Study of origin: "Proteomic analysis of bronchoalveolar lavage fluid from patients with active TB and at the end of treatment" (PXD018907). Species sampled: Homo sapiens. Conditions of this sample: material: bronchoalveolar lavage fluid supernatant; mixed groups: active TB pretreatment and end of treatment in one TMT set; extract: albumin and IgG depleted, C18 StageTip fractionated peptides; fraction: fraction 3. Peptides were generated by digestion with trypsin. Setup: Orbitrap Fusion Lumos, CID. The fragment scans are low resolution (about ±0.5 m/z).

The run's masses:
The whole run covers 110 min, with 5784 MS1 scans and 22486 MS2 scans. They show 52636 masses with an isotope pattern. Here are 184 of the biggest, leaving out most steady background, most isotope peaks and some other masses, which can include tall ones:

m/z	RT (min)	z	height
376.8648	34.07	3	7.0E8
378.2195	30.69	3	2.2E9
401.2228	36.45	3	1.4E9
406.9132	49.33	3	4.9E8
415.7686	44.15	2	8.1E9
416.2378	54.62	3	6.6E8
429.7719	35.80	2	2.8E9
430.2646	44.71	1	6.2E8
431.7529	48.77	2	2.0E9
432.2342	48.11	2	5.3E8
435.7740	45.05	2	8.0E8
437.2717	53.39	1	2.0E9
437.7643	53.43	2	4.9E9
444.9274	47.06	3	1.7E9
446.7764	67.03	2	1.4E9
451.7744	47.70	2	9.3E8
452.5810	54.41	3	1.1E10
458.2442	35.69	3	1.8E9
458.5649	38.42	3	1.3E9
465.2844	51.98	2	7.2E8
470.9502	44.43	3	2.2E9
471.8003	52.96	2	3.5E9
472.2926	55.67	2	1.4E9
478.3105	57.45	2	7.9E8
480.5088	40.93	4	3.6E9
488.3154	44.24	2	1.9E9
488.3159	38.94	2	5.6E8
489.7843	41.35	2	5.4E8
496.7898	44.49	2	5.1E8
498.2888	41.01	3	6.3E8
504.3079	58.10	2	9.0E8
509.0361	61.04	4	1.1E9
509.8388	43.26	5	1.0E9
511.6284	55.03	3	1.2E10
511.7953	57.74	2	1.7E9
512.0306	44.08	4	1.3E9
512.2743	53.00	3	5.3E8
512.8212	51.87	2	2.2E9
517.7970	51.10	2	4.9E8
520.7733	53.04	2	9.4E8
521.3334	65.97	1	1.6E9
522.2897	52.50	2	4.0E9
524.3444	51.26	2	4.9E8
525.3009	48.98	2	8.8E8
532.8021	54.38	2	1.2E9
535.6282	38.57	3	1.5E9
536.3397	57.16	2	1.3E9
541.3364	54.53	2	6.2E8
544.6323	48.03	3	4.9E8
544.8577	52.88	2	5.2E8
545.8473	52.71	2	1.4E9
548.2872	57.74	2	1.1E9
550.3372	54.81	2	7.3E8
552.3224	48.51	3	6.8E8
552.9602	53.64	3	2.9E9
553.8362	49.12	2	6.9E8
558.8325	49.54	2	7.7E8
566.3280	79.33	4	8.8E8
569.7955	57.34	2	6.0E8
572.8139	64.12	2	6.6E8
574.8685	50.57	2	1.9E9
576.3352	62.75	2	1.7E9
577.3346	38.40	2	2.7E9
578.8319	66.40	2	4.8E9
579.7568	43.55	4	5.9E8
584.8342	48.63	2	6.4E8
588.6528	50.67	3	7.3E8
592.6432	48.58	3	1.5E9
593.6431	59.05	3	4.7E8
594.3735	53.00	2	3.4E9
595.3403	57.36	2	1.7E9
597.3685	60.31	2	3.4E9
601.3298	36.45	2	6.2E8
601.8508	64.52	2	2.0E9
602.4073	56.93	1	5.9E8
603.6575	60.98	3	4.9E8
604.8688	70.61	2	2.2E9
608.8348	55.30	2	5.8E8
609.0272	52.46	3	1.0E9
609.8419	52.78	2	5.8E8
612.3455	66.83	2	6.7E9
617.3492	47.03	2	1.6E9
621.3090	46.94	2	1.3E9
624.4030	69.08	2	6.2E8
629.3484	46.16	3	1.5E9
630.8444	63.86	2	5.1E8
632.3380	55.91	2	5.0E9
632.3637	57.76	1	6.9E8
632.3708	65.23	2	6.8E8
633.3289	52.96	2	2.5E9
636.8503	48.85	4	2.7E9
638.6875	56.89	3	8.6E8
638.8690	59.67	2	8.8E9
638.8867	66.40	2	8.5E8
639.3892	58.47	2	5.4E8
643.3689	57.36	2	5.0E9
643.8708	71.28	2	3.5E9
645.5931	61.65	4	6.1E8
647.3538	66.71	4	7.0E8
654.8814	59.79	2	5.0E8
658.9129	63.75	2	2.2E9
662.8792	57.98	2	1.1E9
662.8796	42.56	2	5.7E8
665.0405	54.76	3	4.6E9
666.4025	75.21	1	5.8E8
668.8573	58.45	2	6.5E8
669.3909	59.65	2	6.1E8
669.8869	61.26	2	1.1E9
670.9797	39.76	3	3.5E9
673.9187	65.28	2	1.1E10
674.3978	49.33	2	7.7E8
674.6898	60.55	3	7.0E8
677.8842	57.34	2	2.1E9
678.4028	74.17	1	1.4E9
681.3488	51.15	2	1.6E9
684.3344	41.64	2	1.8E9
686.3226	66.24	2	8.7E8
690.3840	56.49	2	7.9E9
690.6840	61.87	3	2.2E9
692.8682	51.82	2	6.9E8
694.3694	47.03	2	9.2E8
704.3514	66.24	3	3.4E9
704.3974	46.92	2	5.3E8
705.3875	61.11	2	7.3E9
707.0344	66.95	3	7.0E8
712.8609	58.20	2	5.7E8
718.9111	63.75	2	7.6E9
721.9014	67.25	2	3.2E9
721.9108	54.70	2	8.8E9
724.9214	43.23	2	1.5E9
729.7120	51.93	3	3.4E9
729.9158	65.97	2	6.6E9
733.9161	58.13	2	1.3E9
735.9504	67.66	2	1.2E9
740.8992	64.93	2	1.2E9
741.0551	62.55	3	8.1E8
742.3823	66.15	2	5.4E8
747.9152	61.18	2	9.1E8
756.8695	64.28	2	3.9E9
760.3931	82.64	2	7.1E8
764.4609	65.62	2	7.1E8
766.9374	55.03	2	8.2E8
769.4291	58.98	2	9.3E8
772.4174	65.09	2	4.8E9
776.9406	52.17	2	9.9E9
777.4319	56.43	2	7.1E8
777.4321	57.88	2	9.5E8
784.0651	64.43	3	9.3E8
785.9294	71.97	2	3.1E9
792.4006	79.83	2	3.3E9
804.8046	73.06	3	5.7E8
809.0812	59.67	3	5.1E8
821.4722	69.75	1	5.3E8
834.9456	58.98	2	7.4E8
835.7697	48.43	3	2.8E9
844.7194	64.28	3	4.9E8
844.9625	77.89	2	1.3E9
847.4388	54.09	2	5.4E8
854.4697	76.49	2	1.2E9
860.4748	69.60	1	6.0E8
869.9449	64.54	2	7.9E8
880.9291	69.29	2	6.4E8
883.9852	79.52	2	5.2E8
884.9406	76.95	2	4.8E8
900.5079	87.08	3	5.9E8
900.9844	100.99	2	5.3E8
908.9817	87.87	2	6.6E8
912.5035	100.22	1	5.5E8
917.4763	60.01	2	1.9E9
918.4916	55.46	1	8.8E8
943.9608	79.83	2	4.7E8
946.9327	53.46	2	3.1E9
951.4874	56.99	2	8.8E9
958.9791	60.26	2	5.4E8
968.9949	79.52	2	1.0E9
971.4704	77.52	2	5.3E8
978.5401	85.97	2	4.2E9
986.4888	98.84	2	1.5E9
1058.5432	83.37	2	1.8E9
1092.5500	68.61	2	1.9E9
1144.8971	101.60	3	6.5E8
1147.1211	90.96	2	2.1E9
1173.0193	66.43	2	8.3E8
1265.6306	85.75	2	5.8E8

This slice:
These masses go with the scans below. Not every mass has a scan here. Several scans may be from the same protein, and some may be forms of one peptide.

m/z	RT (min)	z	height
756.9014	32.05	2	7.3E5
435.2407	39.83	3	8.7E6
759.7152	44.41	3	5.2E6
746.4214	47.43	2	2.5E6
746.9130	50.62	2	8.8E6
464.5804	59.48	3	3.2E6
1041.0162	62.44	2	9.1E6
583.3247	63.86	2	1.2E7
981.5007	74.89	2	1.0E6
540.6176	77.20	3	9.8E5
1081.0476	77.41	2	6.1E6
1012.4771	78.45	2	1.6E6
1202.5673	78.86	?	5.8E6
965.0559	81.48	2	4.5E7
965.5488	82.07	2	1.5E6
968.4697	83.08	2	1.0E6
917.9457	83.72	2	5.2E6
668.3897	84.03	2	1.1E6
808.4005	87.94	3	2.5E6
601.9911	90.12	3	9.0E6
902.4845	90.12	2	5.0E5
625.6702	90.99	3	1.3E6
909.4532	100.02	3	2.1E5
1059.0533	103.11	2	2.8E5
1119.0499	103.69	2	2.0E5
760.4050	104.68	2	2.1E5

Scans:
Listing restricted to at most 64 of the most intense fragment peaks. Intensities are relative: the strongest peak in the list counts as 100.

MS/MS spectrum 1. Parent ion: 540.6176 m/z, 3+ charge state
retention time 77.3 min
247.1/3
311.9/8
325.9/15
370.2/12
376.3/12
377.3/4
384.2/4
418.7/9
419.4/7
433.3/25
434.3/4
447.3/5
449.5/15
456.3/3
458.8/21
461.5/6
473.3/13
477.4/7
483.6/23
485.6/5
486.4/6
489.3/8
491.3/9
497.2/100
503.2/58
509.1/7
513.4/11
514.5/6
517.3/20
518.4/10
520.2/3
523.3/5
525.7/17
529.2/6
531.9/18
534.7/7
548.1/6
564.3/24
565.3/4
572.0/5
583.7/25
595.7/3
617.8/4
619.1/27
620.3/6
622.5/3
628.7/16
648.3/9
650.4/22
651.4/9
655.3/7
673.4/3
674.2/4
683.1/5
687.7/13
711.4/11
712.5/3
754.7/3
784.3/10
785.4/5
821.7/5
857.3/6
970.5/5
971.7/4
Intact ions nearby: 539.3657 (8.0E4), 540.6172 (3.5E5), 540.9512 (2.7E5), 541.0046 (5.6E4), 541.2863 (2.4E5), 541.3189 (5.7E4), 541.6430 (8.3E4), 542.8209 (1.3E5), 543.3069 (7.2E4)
Candidates, best first:
* (tmt)-LLGHWEEAAHDL - very high, 99%
Fragment ions: y2 = 247.1, b4²⁺ = 325.9, y9³⁺ = 370.2, y3 = 384.2, b5²⁺ = 418.7, b2 = 456.3, b10³⁺ = 458.8, b6²⁺ = 483.6, b11³⁺ = 497.2, b3 = 513.4, b8²⁺ = 583.7, b9²⁺ = 619.1, b4 = 650.4, b4+i = 651.4, y6 = 655.3, b10²⁺ = 687.7, y7 = 784.3, y7+i = 785.4, y8 = 970.5

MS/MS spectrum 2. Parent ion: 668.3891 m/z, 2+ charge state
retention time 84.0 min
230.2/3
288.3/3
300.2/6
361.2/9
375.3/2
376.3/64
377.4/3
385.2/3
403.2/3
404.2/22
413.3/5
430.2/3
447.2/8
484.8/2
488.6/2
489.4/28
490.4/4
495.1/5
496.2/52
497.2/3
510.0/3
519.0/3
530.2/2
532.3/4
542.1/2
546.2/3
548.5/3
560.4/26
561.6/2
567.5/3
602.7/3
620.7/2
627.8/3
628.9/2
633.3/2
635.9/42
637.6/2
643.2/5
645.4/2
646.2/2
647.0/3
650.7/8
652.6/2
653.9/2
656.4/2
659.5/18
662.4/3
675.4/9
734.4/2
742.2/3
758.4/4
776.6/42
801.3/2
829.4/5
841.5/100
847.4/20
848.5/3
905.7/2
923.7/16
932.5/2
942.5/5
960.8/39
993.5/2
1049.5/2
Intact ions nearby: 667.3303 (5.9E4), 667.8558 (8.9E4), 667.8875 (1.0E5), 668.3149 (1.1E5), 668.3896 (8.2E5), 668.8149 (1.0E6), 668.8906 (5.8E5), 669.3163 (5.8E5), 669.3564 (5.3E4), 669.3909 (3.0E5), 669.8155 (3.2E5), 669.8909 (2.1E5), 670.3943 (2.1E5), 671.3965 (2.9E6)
Candidates, best first:
* AIDLFTDAIK(tmt) - very high, 99%
Fragment ions: b3 = 300.2, y1 = 376.3, y1+i = 377.4, a4 = 385.2, b4 = 413.3, y2 = 489.4, y2+i = 490.4, b5 or y3 = 560.4, prec-H2O²⁺ = 659.5, y4 = 675.4, y5 = 776.6, b8-H2O = 829.4, b8 = 847.4, b8+i = 848.5, y6 = 923.7, b9-H2O = 942.5

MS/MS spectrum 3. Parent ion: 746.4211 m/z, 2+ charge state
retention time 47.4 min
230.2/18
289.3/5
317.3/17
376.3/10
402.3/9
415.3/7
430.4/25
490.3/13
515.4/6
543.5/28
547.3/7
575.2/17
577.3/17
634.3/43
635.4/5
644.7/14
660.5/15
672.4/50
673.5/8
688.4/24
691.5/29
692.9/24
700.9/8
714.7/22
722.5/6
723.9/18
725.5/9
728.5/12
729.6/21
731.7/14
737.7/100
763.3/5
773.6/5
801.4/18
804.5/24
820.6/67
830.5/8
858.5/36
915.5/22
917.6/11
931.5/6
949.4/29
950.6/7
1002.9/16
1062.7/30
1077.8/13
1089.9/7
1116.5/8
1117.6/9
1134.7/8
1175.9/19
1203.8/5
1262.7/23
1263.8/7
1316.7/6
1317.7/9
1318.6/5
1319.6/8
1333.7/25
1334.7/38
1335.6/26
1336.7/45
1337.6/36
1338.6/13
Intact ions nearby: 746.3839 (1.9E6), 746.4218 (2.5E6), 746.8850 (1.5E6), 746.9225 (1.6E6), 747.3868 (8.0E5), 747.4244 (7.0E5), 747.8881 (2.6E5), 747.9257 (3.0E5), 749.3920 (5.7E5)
Candidates, best first:
* (tmt)-GQC(cam)IINSNK(tmt) - very high, 99%
Fragment ions: y1 = 376.3, b2 = 415.3, y2 = 490.3, a3 = 547.3, b3 = 575.2, y3 = 577.3, b4 = 688.4, y4 = 691.5, prec-H2O²⁺ = 737.7, b5 = 801.4, y5 = 804.5, b6 = 915.5, y6 = 917.6, b8 = 1116.5

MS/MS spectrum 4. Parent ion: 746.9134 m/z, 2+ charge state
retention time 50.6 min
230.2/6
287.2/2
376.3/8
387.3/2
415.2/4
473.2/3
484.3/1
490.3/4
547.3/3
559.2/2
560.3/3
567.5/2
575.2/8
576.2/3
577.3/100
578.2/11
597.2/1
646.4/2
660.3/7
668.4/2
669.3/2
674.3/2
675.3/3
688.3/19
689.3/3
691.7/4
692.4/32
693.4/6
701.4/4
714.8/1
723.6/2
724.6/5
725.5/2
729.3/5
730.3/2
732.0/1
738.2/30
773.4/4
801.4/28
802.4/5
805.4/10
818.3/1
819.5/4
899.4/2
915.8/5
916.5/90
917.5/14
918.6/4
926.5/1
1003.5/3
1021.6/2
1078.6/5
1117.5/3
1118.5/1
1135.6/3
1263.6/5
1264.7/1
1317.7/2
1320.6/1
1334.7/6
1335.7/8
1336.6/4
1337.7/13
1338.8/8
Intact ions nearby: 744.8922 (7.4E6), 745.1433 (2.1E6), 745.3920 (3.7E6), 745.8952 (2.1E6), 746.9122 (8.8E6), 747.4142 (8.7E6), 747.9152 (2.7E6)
Compared with scan 3, this peptide measures about 0.98 Da heavier. Recurring here: that scan's b2, b3, b4, b5, y1, y2 and y3.
Candidates, best first:
* (tmt)-GQC(cam)IIN(deam)SNK(tmt) - very high, 99%
Fragment ions: y1 = 376.3, b2 = 415.2, y2-NH3 = 473.2, y2 = 490.3, a3 = 547.3, y3-NH3 = 560.3, b3 = 575.2, b3+i = 576.2, y3 = 577.3, y3+i = 578.2, a4 = 660.3, y4-H2O = 674.3, y4-NH3 = 675.3, b4 = 688.3, b4+i = 689.3, y4 = 692.4, y4+i = 693.4, prec-H2O²⁺ = 738.2, a5 = 773.4, b5 = 801.4, b5+i = 802.4, y5 = 805.4, b6-NH3 = 899.4, b6 = 916.5, b6+i = 917.5, b7 = 1003.5, y7 = 1078.6, b8 = 1117.5, b8+i = 1118.5

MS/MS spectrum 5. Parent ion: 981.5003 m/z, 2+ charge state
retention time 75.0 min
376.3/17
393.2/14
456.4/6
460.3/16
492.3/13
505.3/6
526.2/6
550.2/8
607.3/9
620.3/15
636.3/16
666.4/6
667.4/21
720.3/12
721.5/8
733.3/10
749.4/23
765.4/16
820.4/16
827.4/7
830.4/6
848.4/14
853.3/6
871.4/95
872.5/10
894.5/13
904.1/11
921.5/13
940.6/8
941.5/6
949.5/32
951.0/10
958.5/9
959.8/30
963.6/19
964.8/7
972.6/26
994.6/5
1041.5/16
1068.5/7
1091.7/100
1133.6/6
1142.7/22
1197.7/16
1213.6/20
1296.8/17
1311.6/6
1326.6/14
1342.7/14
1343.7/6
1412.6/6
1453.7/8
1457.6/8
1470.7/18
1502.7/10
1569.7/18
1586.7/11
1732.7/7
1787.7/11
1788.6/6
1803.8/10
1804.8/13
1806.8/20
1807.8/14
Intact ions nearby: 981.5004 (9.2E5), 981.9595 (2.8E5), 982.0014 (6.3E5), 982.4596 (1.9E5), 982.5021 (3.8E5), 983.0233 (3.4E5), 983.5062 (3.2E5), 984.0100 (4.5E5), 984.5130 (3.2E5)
Candidates, best first:
* (tmt)-YVQEATFEEMEK(tmt) - very high, 99%
Fragment ions: y1 = 376.3, b1 = 393.2, b2 = 492.3, y2 = 505.3, y8²⁺ = 607.3, b3 = 620.3, y3 = 636.3, b4 = 749.4, y4 = 765.4, b5 = 820.4, y5 = 894.5, b6 = 921.5, prec-H2O²⁺ = 972.6, y6 = 1041.5, b7 = 1068.5, y7 = 1142.7, b8 = 1197.7, y8 = 1213.6, b9 = 1326.6, y9 = 1342.7, y9+i = 1343.7, y10-NH3 = 1453.7, b10 = 1457.6, y10 = 1470.7, y11 = 1569.7, b11 = 1586.7

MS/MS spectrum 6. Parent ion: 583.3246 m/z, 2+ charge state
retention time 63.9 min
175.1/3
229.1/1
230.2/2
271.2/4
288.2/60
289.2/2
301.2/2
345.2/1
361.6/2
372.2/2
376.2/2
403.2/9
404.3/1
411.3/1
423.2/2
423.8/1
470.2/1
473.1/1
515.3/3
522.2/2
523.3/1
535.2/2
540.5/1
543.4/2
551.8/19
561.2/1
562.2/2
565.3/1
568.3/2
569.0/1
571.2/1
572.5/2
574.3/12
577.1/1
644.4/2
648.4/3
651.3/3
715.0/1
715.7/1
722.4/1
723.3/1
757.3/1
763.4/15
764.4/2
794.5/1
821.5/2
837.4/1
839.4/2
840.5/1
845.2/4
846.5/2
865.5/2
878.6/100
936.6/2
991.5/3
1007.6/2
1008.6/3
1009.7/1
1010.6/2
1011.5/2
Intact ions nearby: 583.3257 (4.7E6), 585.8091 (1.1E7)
Candidates, best first:
* (tmt)-DVAFTDLR - very high, 98%
Fragment ions: y1 = 175.1, y2-NH3 = 271.2, y2 = 288.2, y6²⁺ = 361.6, y3 = 403.2, y3+i = 404.3, b3 = 515.3, prec-H2O²⁺ = 574.3, y5 = 651.3, b5 = 763.4, b5+i = 764.4, b6 = 878.6, b7 = 991.5

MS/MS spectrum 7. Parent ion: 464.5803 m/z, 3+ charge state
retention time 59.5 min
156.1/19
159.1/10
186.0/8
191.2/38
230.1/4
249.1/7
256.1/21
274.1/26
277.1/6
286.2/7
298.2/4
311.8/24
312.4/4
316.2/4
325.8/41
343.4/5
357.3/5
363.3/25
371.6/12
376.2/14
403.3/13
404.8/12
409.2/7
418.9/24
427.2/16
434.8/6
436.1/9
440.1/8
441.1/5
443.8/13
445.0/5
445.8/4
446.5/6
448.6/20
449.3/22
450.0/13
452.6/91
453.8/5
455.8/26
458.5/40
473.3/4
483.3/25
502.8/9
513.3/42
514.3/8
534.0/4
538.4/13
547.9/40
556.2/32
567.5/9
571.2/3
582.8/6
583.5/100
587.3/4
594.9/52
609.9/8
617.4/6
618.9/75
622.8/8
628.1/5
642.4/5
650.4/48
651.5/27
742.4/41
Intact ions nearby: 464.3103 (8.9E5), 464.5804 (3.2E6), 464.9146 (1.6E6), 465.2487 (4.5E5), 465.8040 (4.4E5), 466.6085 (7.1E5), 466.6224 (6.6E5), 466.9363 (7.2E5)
Against scan 1, this peptide measures about 228.11 Da lighter. Recurring here: scan 1's b3, b4, b4²⁺, b5²⁺, b6²⁺, b8²⁺ and b9²⁺. Moved by the same mass: that scan's y3 to 156.1 (y1 here), y6 to 427.2 (y4 here), y7 to 556.2 (y5 here), y8 to 742.4 (y6 here).
Candidates, best first:
* (tmt)-LLGHWEEAAH - very high, 99%
Fragment ions: y1 = 156.1, immonium W = 159.1, y3 = 298.2, b4²⁺ = 325.8, y6²⁺ = 371.6, b5²⁺ = 418.9, y4 = 427.2, y7²⁺ = 440.1, prec-H2O³⁺ = 458.5, b6²⁺ = 483.3, b3 = 513.3, b3+i = 514.3, b7²⁺ = 547.9, y5 = 556.2, b8²⁺ = 583.5, b9²⁺ = 618.9, b4 = 650.4, y6 = 742.4

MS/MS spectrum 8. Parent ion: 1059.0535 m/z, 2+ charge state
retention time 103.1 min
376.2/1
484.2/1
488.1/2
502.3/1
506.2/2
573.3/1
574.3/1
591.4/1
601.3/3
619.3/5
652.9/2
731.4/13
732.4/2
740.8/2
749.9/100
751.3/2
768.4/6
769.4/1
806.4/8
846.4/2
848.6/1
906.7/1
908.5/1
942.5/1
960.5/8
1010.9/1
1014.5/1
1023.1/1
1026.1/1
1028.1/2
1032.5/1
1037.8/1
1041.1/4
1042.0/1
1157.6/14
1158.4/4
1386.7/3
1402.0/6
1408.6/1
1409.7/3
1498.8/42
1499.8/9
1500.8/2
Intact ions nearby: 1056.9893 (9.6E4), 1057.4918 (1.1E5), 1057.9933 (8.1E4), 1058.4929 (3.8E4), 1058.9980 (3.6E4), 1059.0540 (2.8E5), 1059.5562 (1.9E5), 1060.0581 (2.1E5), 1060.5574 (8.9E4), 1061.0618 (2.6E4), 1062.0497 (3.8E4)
Candidates, best first:
* SDVGFLPPFPTLDPEEK(tmt) - very high, 99%
Fragment ions: y1 = 376.2, b6-H2O = 601.3, b6 = 619.3, y4 = 731.4, y4+i = 732.4, y11²⁺ = 749.9, y12²⁺ = 806.4, y5 = 846.4, b9 = 960.5, y8 = 1157.6, b13 = 1386.7, y11 = 1498.8, y11+i = 1499.8

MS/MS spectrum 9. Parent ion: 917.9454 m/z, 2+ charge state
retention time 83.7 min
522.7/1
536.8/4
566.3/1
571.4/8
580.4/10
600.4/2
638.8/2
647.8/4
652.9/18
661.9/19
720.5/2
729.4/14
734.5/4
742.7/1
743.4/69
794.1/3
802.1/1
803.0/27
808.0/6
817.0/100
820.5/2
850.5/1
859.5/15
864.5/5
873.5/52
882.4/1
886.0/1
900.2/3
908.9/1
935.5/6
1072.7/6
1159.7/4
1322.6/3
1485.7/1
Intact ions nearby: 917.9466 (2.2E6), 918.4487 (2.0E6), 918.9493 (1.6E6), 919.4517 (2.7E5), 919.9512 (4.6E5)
Candidates, best first:
* (tmt)-LQEGYDHSYYFIA - very high, 99%
Fragment ions: b7²⁺ = 536.8, b8²⁺ = 580.4, b3 = 600.4, b9-H2O²⁺ = 652.9, b9²⁺ = 661.9, b10²⁺ = 743.4, b11²⁺ = 817.0, b5 = 820.5, b12²⁺ = 873.5, y7-H2O = 882.4, b6 = 935.5, b7 = 1072.7, b8 = 1159.7, b9 = 1322.6, b10 = 1485.7

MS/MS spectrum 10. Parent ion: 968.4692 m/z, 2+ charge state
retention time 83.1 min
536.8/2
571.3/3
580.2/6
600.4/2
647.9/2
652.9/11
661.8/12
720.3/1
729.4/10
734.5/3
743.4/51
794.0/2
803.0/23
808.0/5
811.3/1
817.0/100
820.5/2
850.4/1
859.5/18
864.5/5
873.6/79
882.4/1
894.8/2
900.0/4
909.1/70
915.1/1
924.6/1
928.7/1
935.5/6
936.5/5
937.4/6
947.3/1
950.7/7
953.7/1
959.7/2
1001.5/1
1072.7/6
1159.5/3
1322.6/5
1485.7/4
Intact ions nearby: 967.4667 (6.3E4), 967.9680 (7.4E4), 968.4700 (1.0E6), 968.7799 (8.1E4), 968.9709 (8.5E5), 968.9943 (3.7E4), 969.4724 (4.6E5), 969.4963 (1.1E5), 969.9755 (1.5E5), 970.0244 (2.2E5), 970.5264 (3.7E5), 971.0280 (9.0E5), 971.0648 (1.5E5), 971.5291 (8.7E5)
Against scan 9, this peptide measures about 101.05 Da heavier. The peaks in common include that scan's b7²⁺, b8, b9, b9²⁺, b10, b10²⁺, b11²⁺ and b12²⁺.
Candidates, best first:
* (tmt)-LQEGYDHSYYFIAT - very high, 99%
Fragment ions: b7²⁺ = 536.8, b3 = 600.4, b9-H2O²⁺ = 652.9, b9²⁺ = 661.8, b10²⁺ = 743.4, b11²⁺ = 817.0, b5 = 820.5, y7 = 864.5, b12²⁺ = 873.6, b13²⁺ = 909.1, b6 = 935.5, b7 = 1072.7, b8 = 1159.5, b9 = 1322.6, b10 = 1485.7

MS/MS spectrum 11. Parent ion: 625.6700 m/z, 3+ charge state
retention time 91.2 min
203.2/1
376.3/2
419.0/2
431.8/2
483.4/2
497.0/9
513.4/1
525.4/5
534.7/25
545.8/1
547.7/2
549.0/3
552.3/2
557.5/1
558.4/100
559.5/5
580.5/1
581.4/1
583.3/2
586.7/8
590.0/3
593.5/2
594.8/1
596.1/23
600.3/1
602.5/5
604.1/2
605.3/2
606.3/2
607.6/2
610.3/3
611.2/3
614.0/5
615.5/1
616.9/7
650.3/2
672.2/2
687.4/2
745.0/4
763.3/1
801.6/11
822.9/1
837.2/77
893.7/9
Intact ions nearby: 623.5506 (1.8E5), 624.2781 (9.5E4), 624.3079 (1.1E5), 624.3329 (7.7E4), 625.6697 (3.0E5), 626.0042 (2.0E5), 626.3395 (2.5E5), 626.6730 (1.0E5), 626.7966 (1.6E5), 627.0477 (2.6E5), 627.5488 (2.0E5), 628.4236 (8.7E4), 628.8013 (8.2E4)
Candidates, best first:
* (tmt)-LLGHWEEAAHDLALA - very high, 99%
Fragment ions: b6²⁺ = 483.4, b11³⁺ = 497.0, b12³⁺ = 534.7, b13³⁺ = 558.4, b14³⁺ = 596.1, b11²⁺ = 745.0, b12²⁺ = 801.6, b13²⁺ = 837.2, b14²⁺ = 893.7

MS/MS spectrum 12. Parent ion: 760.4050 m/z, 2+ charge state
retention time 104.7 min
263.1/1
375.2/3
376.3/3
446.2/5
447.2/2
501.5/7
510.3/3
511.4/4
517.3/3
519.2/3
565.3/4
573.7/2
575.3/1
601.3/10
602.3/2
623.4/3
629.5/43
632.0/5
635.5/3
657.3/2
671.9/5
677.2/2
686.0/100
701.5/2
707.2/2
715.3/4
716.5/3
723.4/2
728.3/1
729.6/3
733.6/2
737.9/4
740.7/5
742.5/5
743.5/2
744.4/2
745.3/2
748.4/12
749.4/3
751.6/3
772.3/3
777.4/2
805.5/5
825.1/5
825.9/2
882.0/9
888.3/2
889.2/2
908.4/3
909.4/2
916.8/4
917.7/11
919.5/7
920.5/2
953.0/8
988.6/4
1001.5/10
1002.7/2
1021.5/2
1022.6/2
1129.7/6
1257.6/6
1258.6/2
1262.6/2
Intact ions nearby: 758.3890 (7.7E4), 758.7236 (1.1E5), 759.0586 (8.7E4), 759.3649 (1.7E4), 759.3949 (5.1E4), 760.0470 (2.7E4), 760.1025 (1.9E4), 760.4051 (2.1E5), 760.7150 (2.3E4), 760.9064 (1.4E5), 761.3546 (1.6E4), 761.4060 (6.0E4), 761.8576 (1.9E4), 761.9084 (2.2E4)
Candidates, best first:
* (tmt)-EEIFGPVQQIM - high, 90%
Fragment ions: y4 = 519.2, b3 or y5-NH3 = 601.3, b4 = 748.4, b4+i = 749.4, prec-H2O²⁺ = 751.6, y7 = 772.3, b5 = 805.5, y8 = 919.5, y8+i = 920.5, b7 = 1001.5, b7+i = 1002.7, b8 = 1129.7, b9 = 1257.6, b9+i = 1258.6

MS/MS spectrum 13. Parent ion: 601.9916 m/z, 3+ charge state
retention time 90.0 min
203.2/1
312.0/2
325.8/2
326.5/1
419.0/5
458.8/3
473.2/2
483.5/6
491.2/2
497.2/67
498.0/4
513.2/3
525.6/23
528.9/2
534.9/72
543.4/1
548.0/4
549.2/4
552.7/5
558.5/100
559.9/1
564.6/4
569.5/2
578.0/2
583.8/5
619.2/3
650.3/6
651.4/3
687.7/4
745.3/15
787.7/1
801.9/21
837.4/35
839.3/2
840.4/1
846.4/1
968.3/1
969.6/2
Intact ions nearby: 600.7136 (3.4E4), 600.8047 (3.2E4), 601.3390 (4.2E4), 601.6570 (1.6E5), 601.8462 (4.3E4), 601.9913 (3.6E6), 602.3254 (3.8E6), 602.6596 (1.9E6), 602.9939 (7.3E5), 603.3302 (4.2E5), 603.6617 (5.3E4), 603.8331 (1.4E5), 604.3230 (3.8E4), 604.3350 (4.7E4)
Against scan 11, the neutral mass is about 71.04 Da lighter. Shared peaks include that scan's b11²⁺, b11³⁺, b12²⁺, b12³⁺, b13²⁺ and b13³⁺.
Candidates, best first:
* (tmt)-LLGHWEEAAHDLAL - very high, 99%
Fragment ions: b4²⁺ = 325.8, b11³⁺ = 497.2, b3 = 513.2, b12³⁺ = 534.9, b7²⁺ = 548.0, b13³⁺ = 558.5, y10²⁺ = 578.0, b4 = 650.3, b4+i = 651.4, b11²⁺ = 745.3, b12²⁺ = 801.9, b13²⁺ = 837.4, y8 = 839.3, y8+i = 840.4, y9 = 968.3

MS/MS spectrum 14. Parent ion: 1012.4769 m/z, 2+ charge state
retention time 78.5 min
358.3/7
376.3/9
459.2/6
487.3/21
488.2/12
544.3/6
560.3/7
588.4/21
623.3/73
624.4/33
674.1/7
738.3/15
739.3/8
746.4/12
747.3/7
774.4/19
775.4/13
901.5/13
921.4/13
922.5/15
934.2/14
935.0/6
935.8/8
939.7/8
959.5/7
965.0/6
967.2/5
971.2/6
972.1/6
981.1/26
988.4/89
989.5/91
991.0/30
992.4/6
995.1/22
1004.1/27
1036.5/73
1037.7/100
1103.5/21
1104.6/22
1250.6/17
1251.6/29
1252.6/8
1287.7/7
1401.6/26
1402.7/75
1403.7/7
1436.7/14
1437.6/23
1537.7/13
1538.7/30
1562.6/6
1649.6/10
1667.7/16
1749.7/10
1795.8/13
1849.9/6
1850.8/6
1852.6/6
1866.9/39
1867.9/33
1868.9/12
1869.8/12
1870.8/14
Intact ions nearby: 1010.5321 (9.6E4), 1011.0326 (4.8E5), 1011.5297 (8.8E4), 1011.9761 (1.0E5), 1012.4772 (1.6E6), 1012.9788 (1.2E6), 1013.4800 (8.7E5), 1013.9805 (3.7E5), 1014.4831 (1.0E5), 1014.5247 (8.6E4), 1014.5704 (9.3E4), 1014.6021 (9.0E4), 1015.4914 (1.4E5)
Candidates, best first:
* (tmt)-GAETWFDSYDC(cam)SK(tmt) - very high, 99%
Fragment ions: y1 = 376.3, a3 = 459.2, b3 = 487.3, a4 = 560.3, b4 = 588.4, y3 = 623.3, y3+i = 624.4, y4 = 738.3, y4+i = 739.3, a5 = 746.4, b5 = 774.4, y5 = 901.5, b6 = 921.4, y6 = 988.4, b7 = 1036.5, y7 = 1103.5, y8 = 1250.6, b10 = 1401.6, y9 = 1436.7, y10 = 1537.7, y11-NH3 = 1649.6

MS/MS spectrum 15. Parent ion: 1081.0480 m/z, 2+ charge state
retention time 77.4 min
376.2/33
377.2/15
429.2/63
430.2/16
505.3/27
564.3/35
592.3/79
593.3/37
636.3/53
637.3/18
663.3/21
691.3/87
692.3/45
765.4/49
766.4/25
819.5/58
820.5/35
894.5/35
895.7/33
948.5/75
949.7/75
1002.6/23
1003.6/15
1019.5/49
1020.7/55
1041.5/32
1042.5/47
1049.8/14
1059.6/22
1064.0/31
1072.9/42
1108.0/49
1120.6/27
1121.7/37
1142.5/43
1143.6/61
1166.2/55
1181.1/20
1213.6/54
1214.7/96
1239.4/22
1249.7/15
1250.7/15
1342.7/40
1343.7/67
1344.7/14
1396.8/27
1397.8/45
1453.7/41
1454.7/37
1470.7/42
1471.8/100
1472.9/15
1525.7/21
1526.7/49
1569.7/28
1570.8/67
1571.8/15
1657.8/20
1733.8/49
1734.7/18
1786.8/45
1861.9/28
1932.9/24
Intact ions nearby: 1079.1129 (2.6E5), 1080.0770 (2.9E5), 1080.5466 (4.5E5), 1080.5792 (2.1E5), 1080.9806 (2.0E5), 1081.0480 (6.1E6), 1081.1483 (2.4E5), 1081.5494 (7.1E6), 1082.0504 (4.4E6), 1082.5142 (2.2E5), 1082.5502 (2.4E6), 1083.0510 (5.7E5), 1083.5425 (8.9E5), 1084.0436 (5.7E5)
Against scan 5, the neutral mass is about 199.10 Da heavier. Shared peaks include that scan's y4, y5, y6, y7, y8, y9, y10 and y11. Shifted by that mass: scan 5's b1 to 592.3 (b3 here), b2 to 691.3 (b4 here), b3 to 819.5 (b5 here), b4 to 948.5 (b6 here), b5 to 1019.5 (b7 here).
Candidates, best first:
* (tmt)-AQYVQEATFEEMEK(tmt) - very high, 99%
Fragment ions: y1 = 376.2, b2 = 429.2, b2+i = 430.2, y2 = 505.3, a3 = 564.3, b3 = 592.3, b3+i = 593.3, y3 = 636.3, y3+i = 637.3, a4 = 663.3, b4 = 691.3, b4+i = 692.3, y4 = 765.4, y4+i = 766.4, b5 = 819.5, b5+i = 820.5, y5 = 894.5, b6 = 948.5, b7-NH3 = 1002.6, b7-NH3+i = 1003.6, b7 = 1019.5, y6 = 1041.5, b8 = 1120.6, y7 = 1142.5, y8 = 1213.6, b9-H2O = 1249.7, b9-NH3 = 1250.7, y9 = 1342.7, b10 = 1396.8, y10 = 1470.7, b11 = 1525.7, y11 = 1569.7

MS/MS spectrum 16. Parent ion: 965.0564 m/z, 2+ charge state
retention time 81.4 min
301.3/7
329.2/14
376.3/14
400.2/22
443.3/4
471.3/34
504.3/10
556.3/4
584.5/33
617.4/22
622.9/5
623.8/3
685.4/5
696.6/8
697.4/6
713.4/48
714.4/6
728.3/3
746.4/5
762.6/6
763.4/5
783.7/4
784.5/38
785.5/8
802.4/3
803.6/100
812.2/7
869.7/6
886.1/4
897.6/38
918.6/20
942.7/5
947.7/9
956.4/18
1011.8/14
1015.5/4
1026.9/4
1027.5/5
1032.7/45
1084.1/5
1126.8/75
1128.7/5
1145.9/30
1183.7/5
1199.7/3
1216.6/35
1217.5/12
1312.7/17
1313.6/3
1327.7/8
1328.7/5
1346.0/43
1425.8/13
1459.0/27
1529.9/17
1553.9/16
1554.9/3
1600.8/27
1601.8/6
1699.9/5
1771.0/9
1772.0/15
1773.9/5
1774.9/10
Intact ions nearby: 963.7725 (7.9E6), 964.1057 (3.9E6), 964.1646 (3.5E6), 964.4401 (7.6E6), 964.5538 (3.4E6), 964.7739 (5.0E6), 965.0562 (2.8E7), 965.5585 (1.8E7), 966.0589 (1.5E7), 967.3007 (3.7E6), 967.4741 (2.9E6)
Candidates, best first:
* (tmt)-VAAIEALNDGELQK(tmt) - very high, 99%
Fragment ions: a1 = 301.3, b1 = 329.2, y1 = 376.3, b2 = 400.2, a3 = 443.3, b3 = 471.3, y2 = 504.3, a4 = 556.3, b4 = 584.5, y3 = 617.4, a5 = 685.4, b5 = 713.4, b5+i = 714.4, y4 = 746.4, b6 = 784.5, y5 = 803.6, a7 = 869.7, b7 = 897.6, y6 = 918.6, prec-H2O²⁺ = 956.4, b8 = 1011.8, y7-NH3 = 1015.5, y7 = 1032.7, b9 = 1126.8, y8-NH3 = 1128.7, y8 = 1145.9, b10 = 1183.7, y9-NH3 = 1199.7, y9 = 1216.6, y9+i = 1217.5, b11 = 1312.7, b11+i = 1313.6, y10-H2O = 1327.7, y10 = 1346.0, b12 = 1425.8, y11 = 1459.0, y12 = 1529.9, b13 = 1553.9, b13+i = 1554.9, y13 = 1600.8, y13+i = 1601.8

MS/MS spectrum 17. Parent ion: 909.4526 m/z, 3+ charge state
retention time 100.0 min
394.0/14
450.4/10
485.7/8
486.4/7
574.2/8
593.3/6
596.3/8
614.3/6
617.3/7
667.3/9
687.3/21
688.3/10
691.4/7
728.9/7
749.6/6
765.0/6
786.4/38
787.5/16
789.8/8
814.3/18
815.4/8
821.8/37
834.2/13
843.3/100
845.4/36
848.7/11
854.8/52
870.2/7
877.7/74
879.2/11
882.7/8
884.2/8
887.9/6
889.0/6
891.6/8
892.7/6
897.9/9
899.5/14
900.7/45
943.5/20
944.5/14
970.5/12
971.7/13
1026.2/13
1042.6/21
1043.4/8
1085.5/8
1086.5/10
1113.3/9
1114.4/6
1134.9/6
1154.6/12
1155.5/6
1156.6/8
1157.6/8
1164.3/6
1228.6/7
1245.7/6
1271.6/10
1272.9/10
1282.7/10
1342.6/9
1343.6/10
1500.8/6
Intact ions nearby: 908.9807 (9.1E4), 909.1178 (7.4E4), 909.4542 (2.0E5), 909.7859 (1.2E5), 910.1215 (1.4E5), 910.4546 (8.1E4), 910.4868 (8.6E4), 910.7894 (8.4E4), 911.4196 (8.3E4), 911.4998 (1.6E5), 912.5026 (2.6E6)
Candidates, best first:
* (tmt)-SPC(cam)IVLADADLDNAVEFAHHGVF - very high, 99%
Fragment ions: b6²⁺ = 450.4, b3 = 574.2, y5 = 596.3, y11²⁺ = 614.3, y6 = 667.3, b4 = 687.3, b4+i = 688.3, b5 = 786.4, b5+i = 787.5, y7 = 814.3, y7+i = 815.4, y15²⁺ or b21³⁺ = 821.8, b14²⁺ = 843.3, b22³⁺ = 854.8, y16²⁺ = 879.2, b6 = 899.5, y8 = 943.5, y8+i = 944.5, b7 = 970.5, y9 = 1042.6, y9+i = 1043.4, b8 = 1085.5, b9 = 1156.6, b10 = 1271.6, y12 = 1342.6

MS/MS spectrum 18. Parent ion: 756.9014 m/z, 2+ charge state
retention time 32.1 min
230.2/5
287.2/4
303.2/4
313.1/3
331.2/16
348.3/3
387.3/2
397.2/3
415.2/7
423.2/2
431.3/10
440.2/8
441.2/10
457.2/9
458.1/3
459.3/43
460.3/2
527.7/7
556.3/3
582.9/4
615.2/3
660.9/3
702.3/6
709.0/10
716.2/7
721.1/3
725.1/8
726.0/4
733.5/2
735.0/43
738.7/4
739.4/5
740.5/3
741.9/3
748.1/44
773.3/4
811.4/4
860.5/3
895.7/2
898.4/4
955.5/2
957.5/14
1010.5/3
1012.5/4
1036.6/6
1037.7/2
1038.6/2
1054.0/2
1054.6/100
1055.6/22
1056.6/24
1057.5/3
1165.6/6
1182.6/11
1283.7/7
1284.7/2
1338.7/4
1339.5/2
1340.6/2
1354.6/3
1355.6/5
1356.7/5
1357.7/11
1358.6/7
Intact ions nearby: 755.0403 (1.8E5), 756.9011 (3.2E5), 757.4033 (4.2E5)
Candidates, best first:
* (tmt)-TQPPSASGTPGQR - very high, 99%
Fragment ions: b1 = 331.2, y8²⁺ = 387.3, a2 = 431.3, y4-NH3 = 440.2, b2-H2O = 441.2, y4 = 457.2, y4+i = 458.1, b2 = 459.3, b2+i = 460.3, y11²⁺ = 527.7, b3 = 556.3, y7 = 702.3, prec-H2O²⁺ = 748.1, y8 = 773.3, b6 = 811.4, y9 = 860.5, b7 = 898.4, b8 = 955.5, y10 = 957.5, y11-H2O = 1036.6, y11-H2O+i = 1037.7, y11 = 1054.6, y11+i = 1055.6, b9 = 1056.6, b9+i = 1057.5, y12-NH3 = 1165.6, y12 = 1182.6, b12 = 1338.7, b12+i = 1339.5

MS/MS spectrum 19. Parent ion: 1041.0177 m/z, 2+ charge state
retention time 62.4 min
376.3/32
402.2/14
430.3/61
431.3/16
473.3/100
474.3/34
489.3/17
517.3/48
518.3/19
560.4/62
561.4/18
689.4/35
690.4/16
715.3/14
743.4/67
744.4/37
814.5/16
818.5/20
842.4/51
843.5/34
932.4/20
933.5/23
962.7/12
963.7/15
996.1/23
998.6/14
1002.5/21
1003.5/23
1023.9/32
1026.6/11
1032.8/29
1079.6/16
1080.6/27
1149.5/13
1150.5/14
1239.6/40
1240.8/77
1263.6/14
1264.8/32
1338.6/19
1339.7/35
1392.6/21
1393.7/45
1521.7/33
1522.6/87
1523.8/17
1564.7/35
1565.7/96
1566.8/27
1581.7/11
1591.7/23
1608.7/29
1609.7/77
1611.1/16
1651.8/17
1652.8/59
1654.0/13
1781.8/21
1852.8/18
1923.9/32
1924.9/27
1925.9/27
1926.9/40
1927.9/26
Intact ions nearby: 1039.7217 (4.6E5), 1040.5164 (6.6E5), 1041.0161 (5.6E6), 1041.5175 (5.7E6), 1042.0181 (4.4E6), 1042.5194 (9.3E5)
Candidates, best first:
* (tmt)-AESPEVC(cam)FNEESPK(tmt) - very high, 99%
Fragment ions: y1 = 376.3, a2 = 402.2, b2 = 430.3, b2+i = 431.3, y2 = 473.3, y2+i = 474.3, a3 = 489.3, b3 = 517.3, b3+i = 518.3, y3 = 560.4, y3+i = 561.4, y4 = 689.4, y4+i = 690.4, a5 = 715.3, b5 = 743.4, b5+i = 744.4, a6 = 814.5, y5 = 818.5, b6 = 842.4, b6+i = 843.5, y6 = 932.4, b7 = 1002.5, y7 = 1079.6, b8 = 1149.5, y8 = 1239.6, b9 = 1263.6, y9 = 1338.6, b10 = 1392.6, b11 = 1521.7, y11 = 1564.7, b12-NH3 = 1591.7, b12 = 1608.7, y12 = 1651.8

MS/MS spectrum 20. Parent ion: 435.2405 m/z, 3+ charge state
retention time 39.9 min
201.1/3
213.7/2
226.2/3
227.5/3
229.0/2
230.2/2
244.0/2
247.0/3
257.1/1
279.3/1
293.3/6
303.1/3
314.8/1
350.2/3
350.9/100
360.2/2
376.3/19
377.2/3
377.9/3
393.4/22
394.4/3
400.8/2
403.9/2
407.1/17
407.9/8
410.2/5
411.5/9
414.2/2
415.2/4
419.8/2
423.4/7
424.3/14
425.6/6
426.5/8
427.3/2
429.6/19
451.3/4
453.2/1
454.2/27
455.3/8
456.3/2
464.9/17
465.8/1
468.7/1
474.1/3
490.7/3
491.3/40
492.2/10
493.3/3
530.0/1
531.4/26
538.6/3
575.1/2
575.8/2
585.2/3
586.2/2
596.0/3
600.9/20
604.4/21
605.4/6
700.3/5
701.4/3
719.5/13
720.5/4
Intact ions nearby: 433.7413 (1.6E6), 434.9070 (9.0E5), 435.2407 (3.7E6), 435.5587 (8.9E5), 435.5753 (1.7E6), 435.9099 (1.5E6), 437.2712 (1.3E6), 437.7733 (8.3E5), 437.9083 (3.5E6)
Candidates, best first:
* (tmt)-SHMDIDK(tmt) - high, 95%
Fragment ions: b4²⁺ = 350.9, y4²⁺ = 360.2, y1 = 376.3, y1+i = 377.2, b5²⁺ = 407.1, prec-H2O³⁺ = 429.6, b2 = 454.2, b2+i = 455.3, b6²⁺ = 464.9, y2 = 491.3, y2+i = 492.2, b3 = 585.2, y3 = 604.4, y3+i = 605.4, b4 = 700.3, y4 = 719.5, y4+i = 720.5

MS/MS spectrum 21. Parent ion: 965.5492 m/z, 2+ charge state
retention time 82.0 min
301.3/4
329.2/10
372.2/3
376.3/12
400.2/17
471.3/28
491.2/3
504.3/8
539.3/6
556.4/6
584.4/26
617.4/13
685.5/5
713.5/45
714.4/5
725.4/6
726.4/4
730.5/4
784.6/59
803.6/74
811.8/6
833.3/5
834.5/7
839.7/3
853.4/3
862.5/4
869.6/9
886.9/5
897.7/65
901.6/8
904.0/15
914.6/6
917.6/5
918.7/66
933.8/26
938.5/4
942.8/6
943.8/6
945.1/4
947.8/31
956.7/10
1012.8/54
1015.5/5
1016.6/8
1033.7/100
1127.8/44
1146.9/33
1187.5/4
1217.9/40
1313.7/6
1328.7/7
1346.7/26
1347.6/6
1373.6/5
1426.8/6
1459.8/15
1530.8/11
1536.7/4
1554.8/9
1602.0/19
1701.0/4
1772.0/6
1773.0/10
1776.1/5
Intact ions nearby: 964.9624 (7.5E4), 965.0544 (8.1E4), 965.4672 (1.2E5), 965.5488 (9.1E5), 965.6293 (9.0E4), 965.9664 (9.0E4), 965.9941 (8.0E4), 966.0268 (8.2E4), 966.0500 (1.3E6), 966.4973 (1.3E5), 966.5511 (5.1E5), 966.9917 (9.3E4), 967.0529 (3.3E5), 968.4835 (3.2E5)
Against scan 16, this peptide measures about 0.99 Da heavier. Recurring here: scan 16's b5, b6, b7, y1, y2, y3, y5 and y6.
Candidates, best first:
* (tmt)-VAAIEALN(deam)DGELQK(tmt) - very high, 99%
Fragment ions: a1 = 301.3, b1 = 329.2, a2 = 372.2, y1 = 376.3, b2 = 400.2, b3 = 471.3, y2 = 504.3, a4 = 556.4, b4 = 584.4, y3 = 617.4, a5 = 685.5, b5 = 713.5, b5+i = 714.4, y11²⁺ = 730.5, b6 = 784.6, y5 = 803.6, a7 = 869.6, b7 = 897.7, y6-NH3 = 901.6, y6 = 918.7, prec-H2O²⁺ = 956.7, b8 = 1012.8, y7-H2O = 1015.5, y7-NH3 = 1016.6, y7 = 1033.7, b9 = 1127.8, y8 = 1146.9, y9 = 1217.9, b11 = 1313.7, y10-H2O = 1328.7, y10 = 1346.7, y10+i = 1347.6, b12 = 1426.8, y11 = 1459.8, y12 = 1530.8, b13-H2O = 1536.7, b13 = 1554.8, y13 = 1602.0

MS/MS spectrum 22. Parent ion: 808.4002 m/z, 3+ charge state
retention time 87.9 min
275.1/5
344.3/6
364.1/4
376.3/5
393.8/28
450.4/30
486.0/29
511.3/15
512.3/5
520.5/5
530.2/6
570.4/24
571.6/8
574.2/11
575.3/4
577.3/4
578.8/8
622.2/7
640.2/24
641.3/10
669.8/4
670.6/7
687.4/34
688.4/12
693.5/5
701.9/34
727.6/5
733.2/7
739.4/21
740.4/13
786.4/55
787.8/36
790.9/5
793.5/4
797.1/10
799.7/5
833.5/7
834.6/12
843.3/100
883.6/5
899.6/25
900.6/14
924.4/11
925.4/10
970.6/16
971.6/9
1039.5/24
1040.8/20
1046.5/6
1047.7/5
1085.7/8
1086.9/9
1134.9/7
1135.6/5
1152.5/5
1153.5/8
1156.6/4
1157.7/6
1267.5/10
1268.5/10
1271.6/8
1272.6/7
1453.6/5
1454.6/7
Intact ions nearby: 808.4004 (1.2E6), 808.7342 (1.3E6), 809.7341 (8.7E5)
Relative to scan 17, the neutral mass is about 303.16 Da lighter. The peaks in common include that scan's b5, b6, b6²⁺, b7, b8, b9, b10 and b14²⁺. Shifted by that mass: scan 17's y6 to 364.1 (y3 here), y7 to 511.3 (y4 here), y8 to 640.2 (y5 here), y9 to 739.4 (y6 here), y12 to 1039.5 (y9 here).
Candidates, best first:
* (tmt)-SPC(cam)IVLADADLDNAVEFAHH - very high, 99%
Fragment ions: y2-H2O = 275.1, y3 = 364.1, b5²⁺ = 393.8, b6²⁺ = 450.4, y4 = 511.3, y4+i = 512.3, b3 = 574.2, b3+i = 575.3, b9²⁺ = 578.8, y5-H2O = 622.2, y5 = 640.2, y5+i = 641.3, y12²⁺ = 669.8, b4 = 687.4, b4+i = 688.4, y6 = 739.4, y6+i = 740.4, b5 = 786.4, b14²⁺ = 843.3, b15-H2O²⁺ = 883.6, b6 = 899.6, b6+i = 900.6, y8 = 924.4, b7 = 970.6, b7+i = 971.6, y9 = 1039.5, b8 = 1085.7, y10 = 1152.5, b9 = 1156.6, y11 = 1267.5, y11+i = 1268.5, b10 = 1271.6, b10+i = 1272.6, y13 = 1453.6

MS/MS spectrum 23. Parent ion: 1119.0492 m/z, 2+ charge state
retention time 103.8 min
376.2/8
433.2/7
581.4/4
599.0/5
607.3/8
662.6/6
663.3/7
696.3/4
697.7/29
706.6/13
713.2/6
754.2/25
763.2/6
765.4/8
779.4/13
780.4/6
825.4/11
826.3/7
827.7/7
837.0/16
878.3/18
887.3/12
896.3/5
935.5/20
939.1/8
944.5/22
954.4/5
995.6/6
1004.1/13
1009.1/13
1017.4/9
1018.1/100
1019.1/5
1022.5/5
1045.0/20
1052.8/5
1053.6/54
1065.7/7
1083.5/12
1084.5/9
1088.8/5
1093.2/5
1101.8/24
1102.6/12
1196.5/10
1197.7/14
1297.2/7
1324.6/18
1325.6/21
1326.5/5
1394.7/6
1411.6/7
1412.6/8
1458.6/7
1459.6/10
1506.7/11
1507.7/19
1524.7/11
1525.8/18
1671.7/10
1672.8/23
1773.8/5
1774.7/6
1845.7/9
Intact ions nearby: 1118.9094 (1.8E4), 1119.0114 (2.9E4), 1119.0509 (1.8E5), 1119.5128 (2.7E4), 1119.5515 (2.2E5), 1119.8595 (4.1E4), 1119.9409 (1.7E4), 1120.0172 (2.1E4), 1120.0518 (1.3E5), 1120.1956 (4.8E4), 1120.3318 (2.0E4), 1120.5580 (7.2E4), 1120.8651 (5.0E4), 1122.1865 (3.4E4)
Candidates, best first:
* (tmt)-HELTDEELQSLFTNFAN - very high, 99%
Fragment ions: a3 = 581.4, b8²⁺ = 599.0, y6-NH3 = 696.3, b10²⁺ = 706.6, y6 = 713.2, b5 = 825.4, y8-NH3 = 896.3, b6 = 954.4, b15²⁺ = 1017.4, b7-H2O = 1065.7, b7 = 1083.5, b7+i = 1084.5, b8 = 1196.5, b9 = 1324.6, b10 = 1411.6, y12 = 1412.6, b11-H2O = 1506.7, b11-NH3 = 1507.7, b11 = 1524.7, b12 = 1671.7

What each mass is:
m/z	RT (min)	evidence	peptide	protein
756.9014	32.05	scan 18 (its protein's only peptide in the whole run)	(tmt)-TQPPSASGTPGQR	IGLV1-47 (or a close relative) (rests on one peptide)
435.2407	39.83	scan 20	(tmt)-SHMDIDK(tmt)	ALDH1A1
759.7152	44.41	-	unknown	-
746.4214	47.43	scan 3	(tmt)-GQC(cam)IINSNK(tmt)	AFM
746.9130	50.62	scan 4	(tmt)-GQC(cam)IIN(deam)SNK(tmt)	AFM
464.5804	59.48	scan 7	(tmt)-LLGHWEEAAH	ST13 (or a close relative)
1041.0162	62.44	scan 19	(tmt)-AESPEVC(cam)FNEESPK(tmt)	AFM
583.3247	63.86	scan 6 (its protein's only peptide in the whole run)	(tmt)-DVAFTDLR	TSGA10 (rests on one peptide)
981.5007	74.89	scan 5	(tmt)-YVQEATFEEMEK(tmt)	AFM
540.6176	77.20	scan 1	(tmt)-LLGHWEEAAHDL	ST13 (or a close relative)
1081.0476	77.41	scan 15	(tmt)-AQYVQEATFEEMEK(tmt)	AFM
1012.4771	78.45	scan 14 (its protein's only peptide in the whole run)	(tmt)-GAETWFDSYDC(cam)SK(tmt)	CLN5 (rests on one peptide)
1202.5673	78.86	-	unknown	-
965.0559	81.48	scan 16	(tmt)-VAAIEALNDGELQK(tmt)	ST13 (or a close relative)
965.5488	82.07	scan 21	(tmt)-VAAIEALN(deam)DGELQK(tmt)	ST13 (or a close relative)
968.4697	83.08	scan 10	(tmt)-LQEGYDHSYYFIAT	ESD
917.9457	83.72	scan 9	(tmt)-LQEGYDHSYYFIA	ESD
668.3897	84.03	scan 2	AIDLFTDAIK(tmt)	ST13 (or a close relative)
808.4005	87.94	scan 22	(tmt)-SPC(cam)IVLADADLDNAVEFAHH	ALDH1A1
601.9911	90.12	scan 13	(tmt)-LLGHWEEAAHDLAL	ST13 (or a close relative)
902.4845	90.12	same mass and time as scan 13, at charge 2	(tmt)-LLGHWEEAAHDLAL	ST13 (or a close relative)
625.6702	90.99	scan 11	(tmt)-LLGHWEEAAHDLALA	ST13 (or a close relative)
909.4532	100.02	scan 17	(tmt)-SPC(cam)IVLADADLDNAVEFAHHGVF	ALDH1A1
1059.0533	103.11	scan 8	SDVGFLPPFPTLDPEEK(tmt)	AFM
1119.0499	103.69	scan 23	(tmt)-HELTDEELQSLFTNFAN	AFM
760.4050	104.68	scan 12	(tmt)-EEIFGPVQQIM	ALDH1A1

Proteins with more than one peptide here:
- Scans 1, 2, 7, 11, 13, 16 and 21: 6 peptides of Hsc70-interacting protein (ST13, P50502). These scans cover residues 119-142 and 194-208 of its 369 residues. Each could also come from a close relative.
- Scans 3, 4, 5, 8, 15, 19 and 23: 6 peptides of Afamin (AFM, P43652). These scans cover residues 52-65, 131-147, 311-319, 559-575 and 583-596 of its 599 residues.
- Scans 9 and 10: 2 peptides of S-formylglutathione hydrolase (ESD, P10768). These scans cover residues 254-267 of its 282 residues.
- Scans 12, 17, 20 and 22: 4 peptides of Aldehyde dehydrogenase 1A1 (ALDH1A1, P00352). These scans cover residues 235-241, 274-296 and 399-409 of its 501 residues.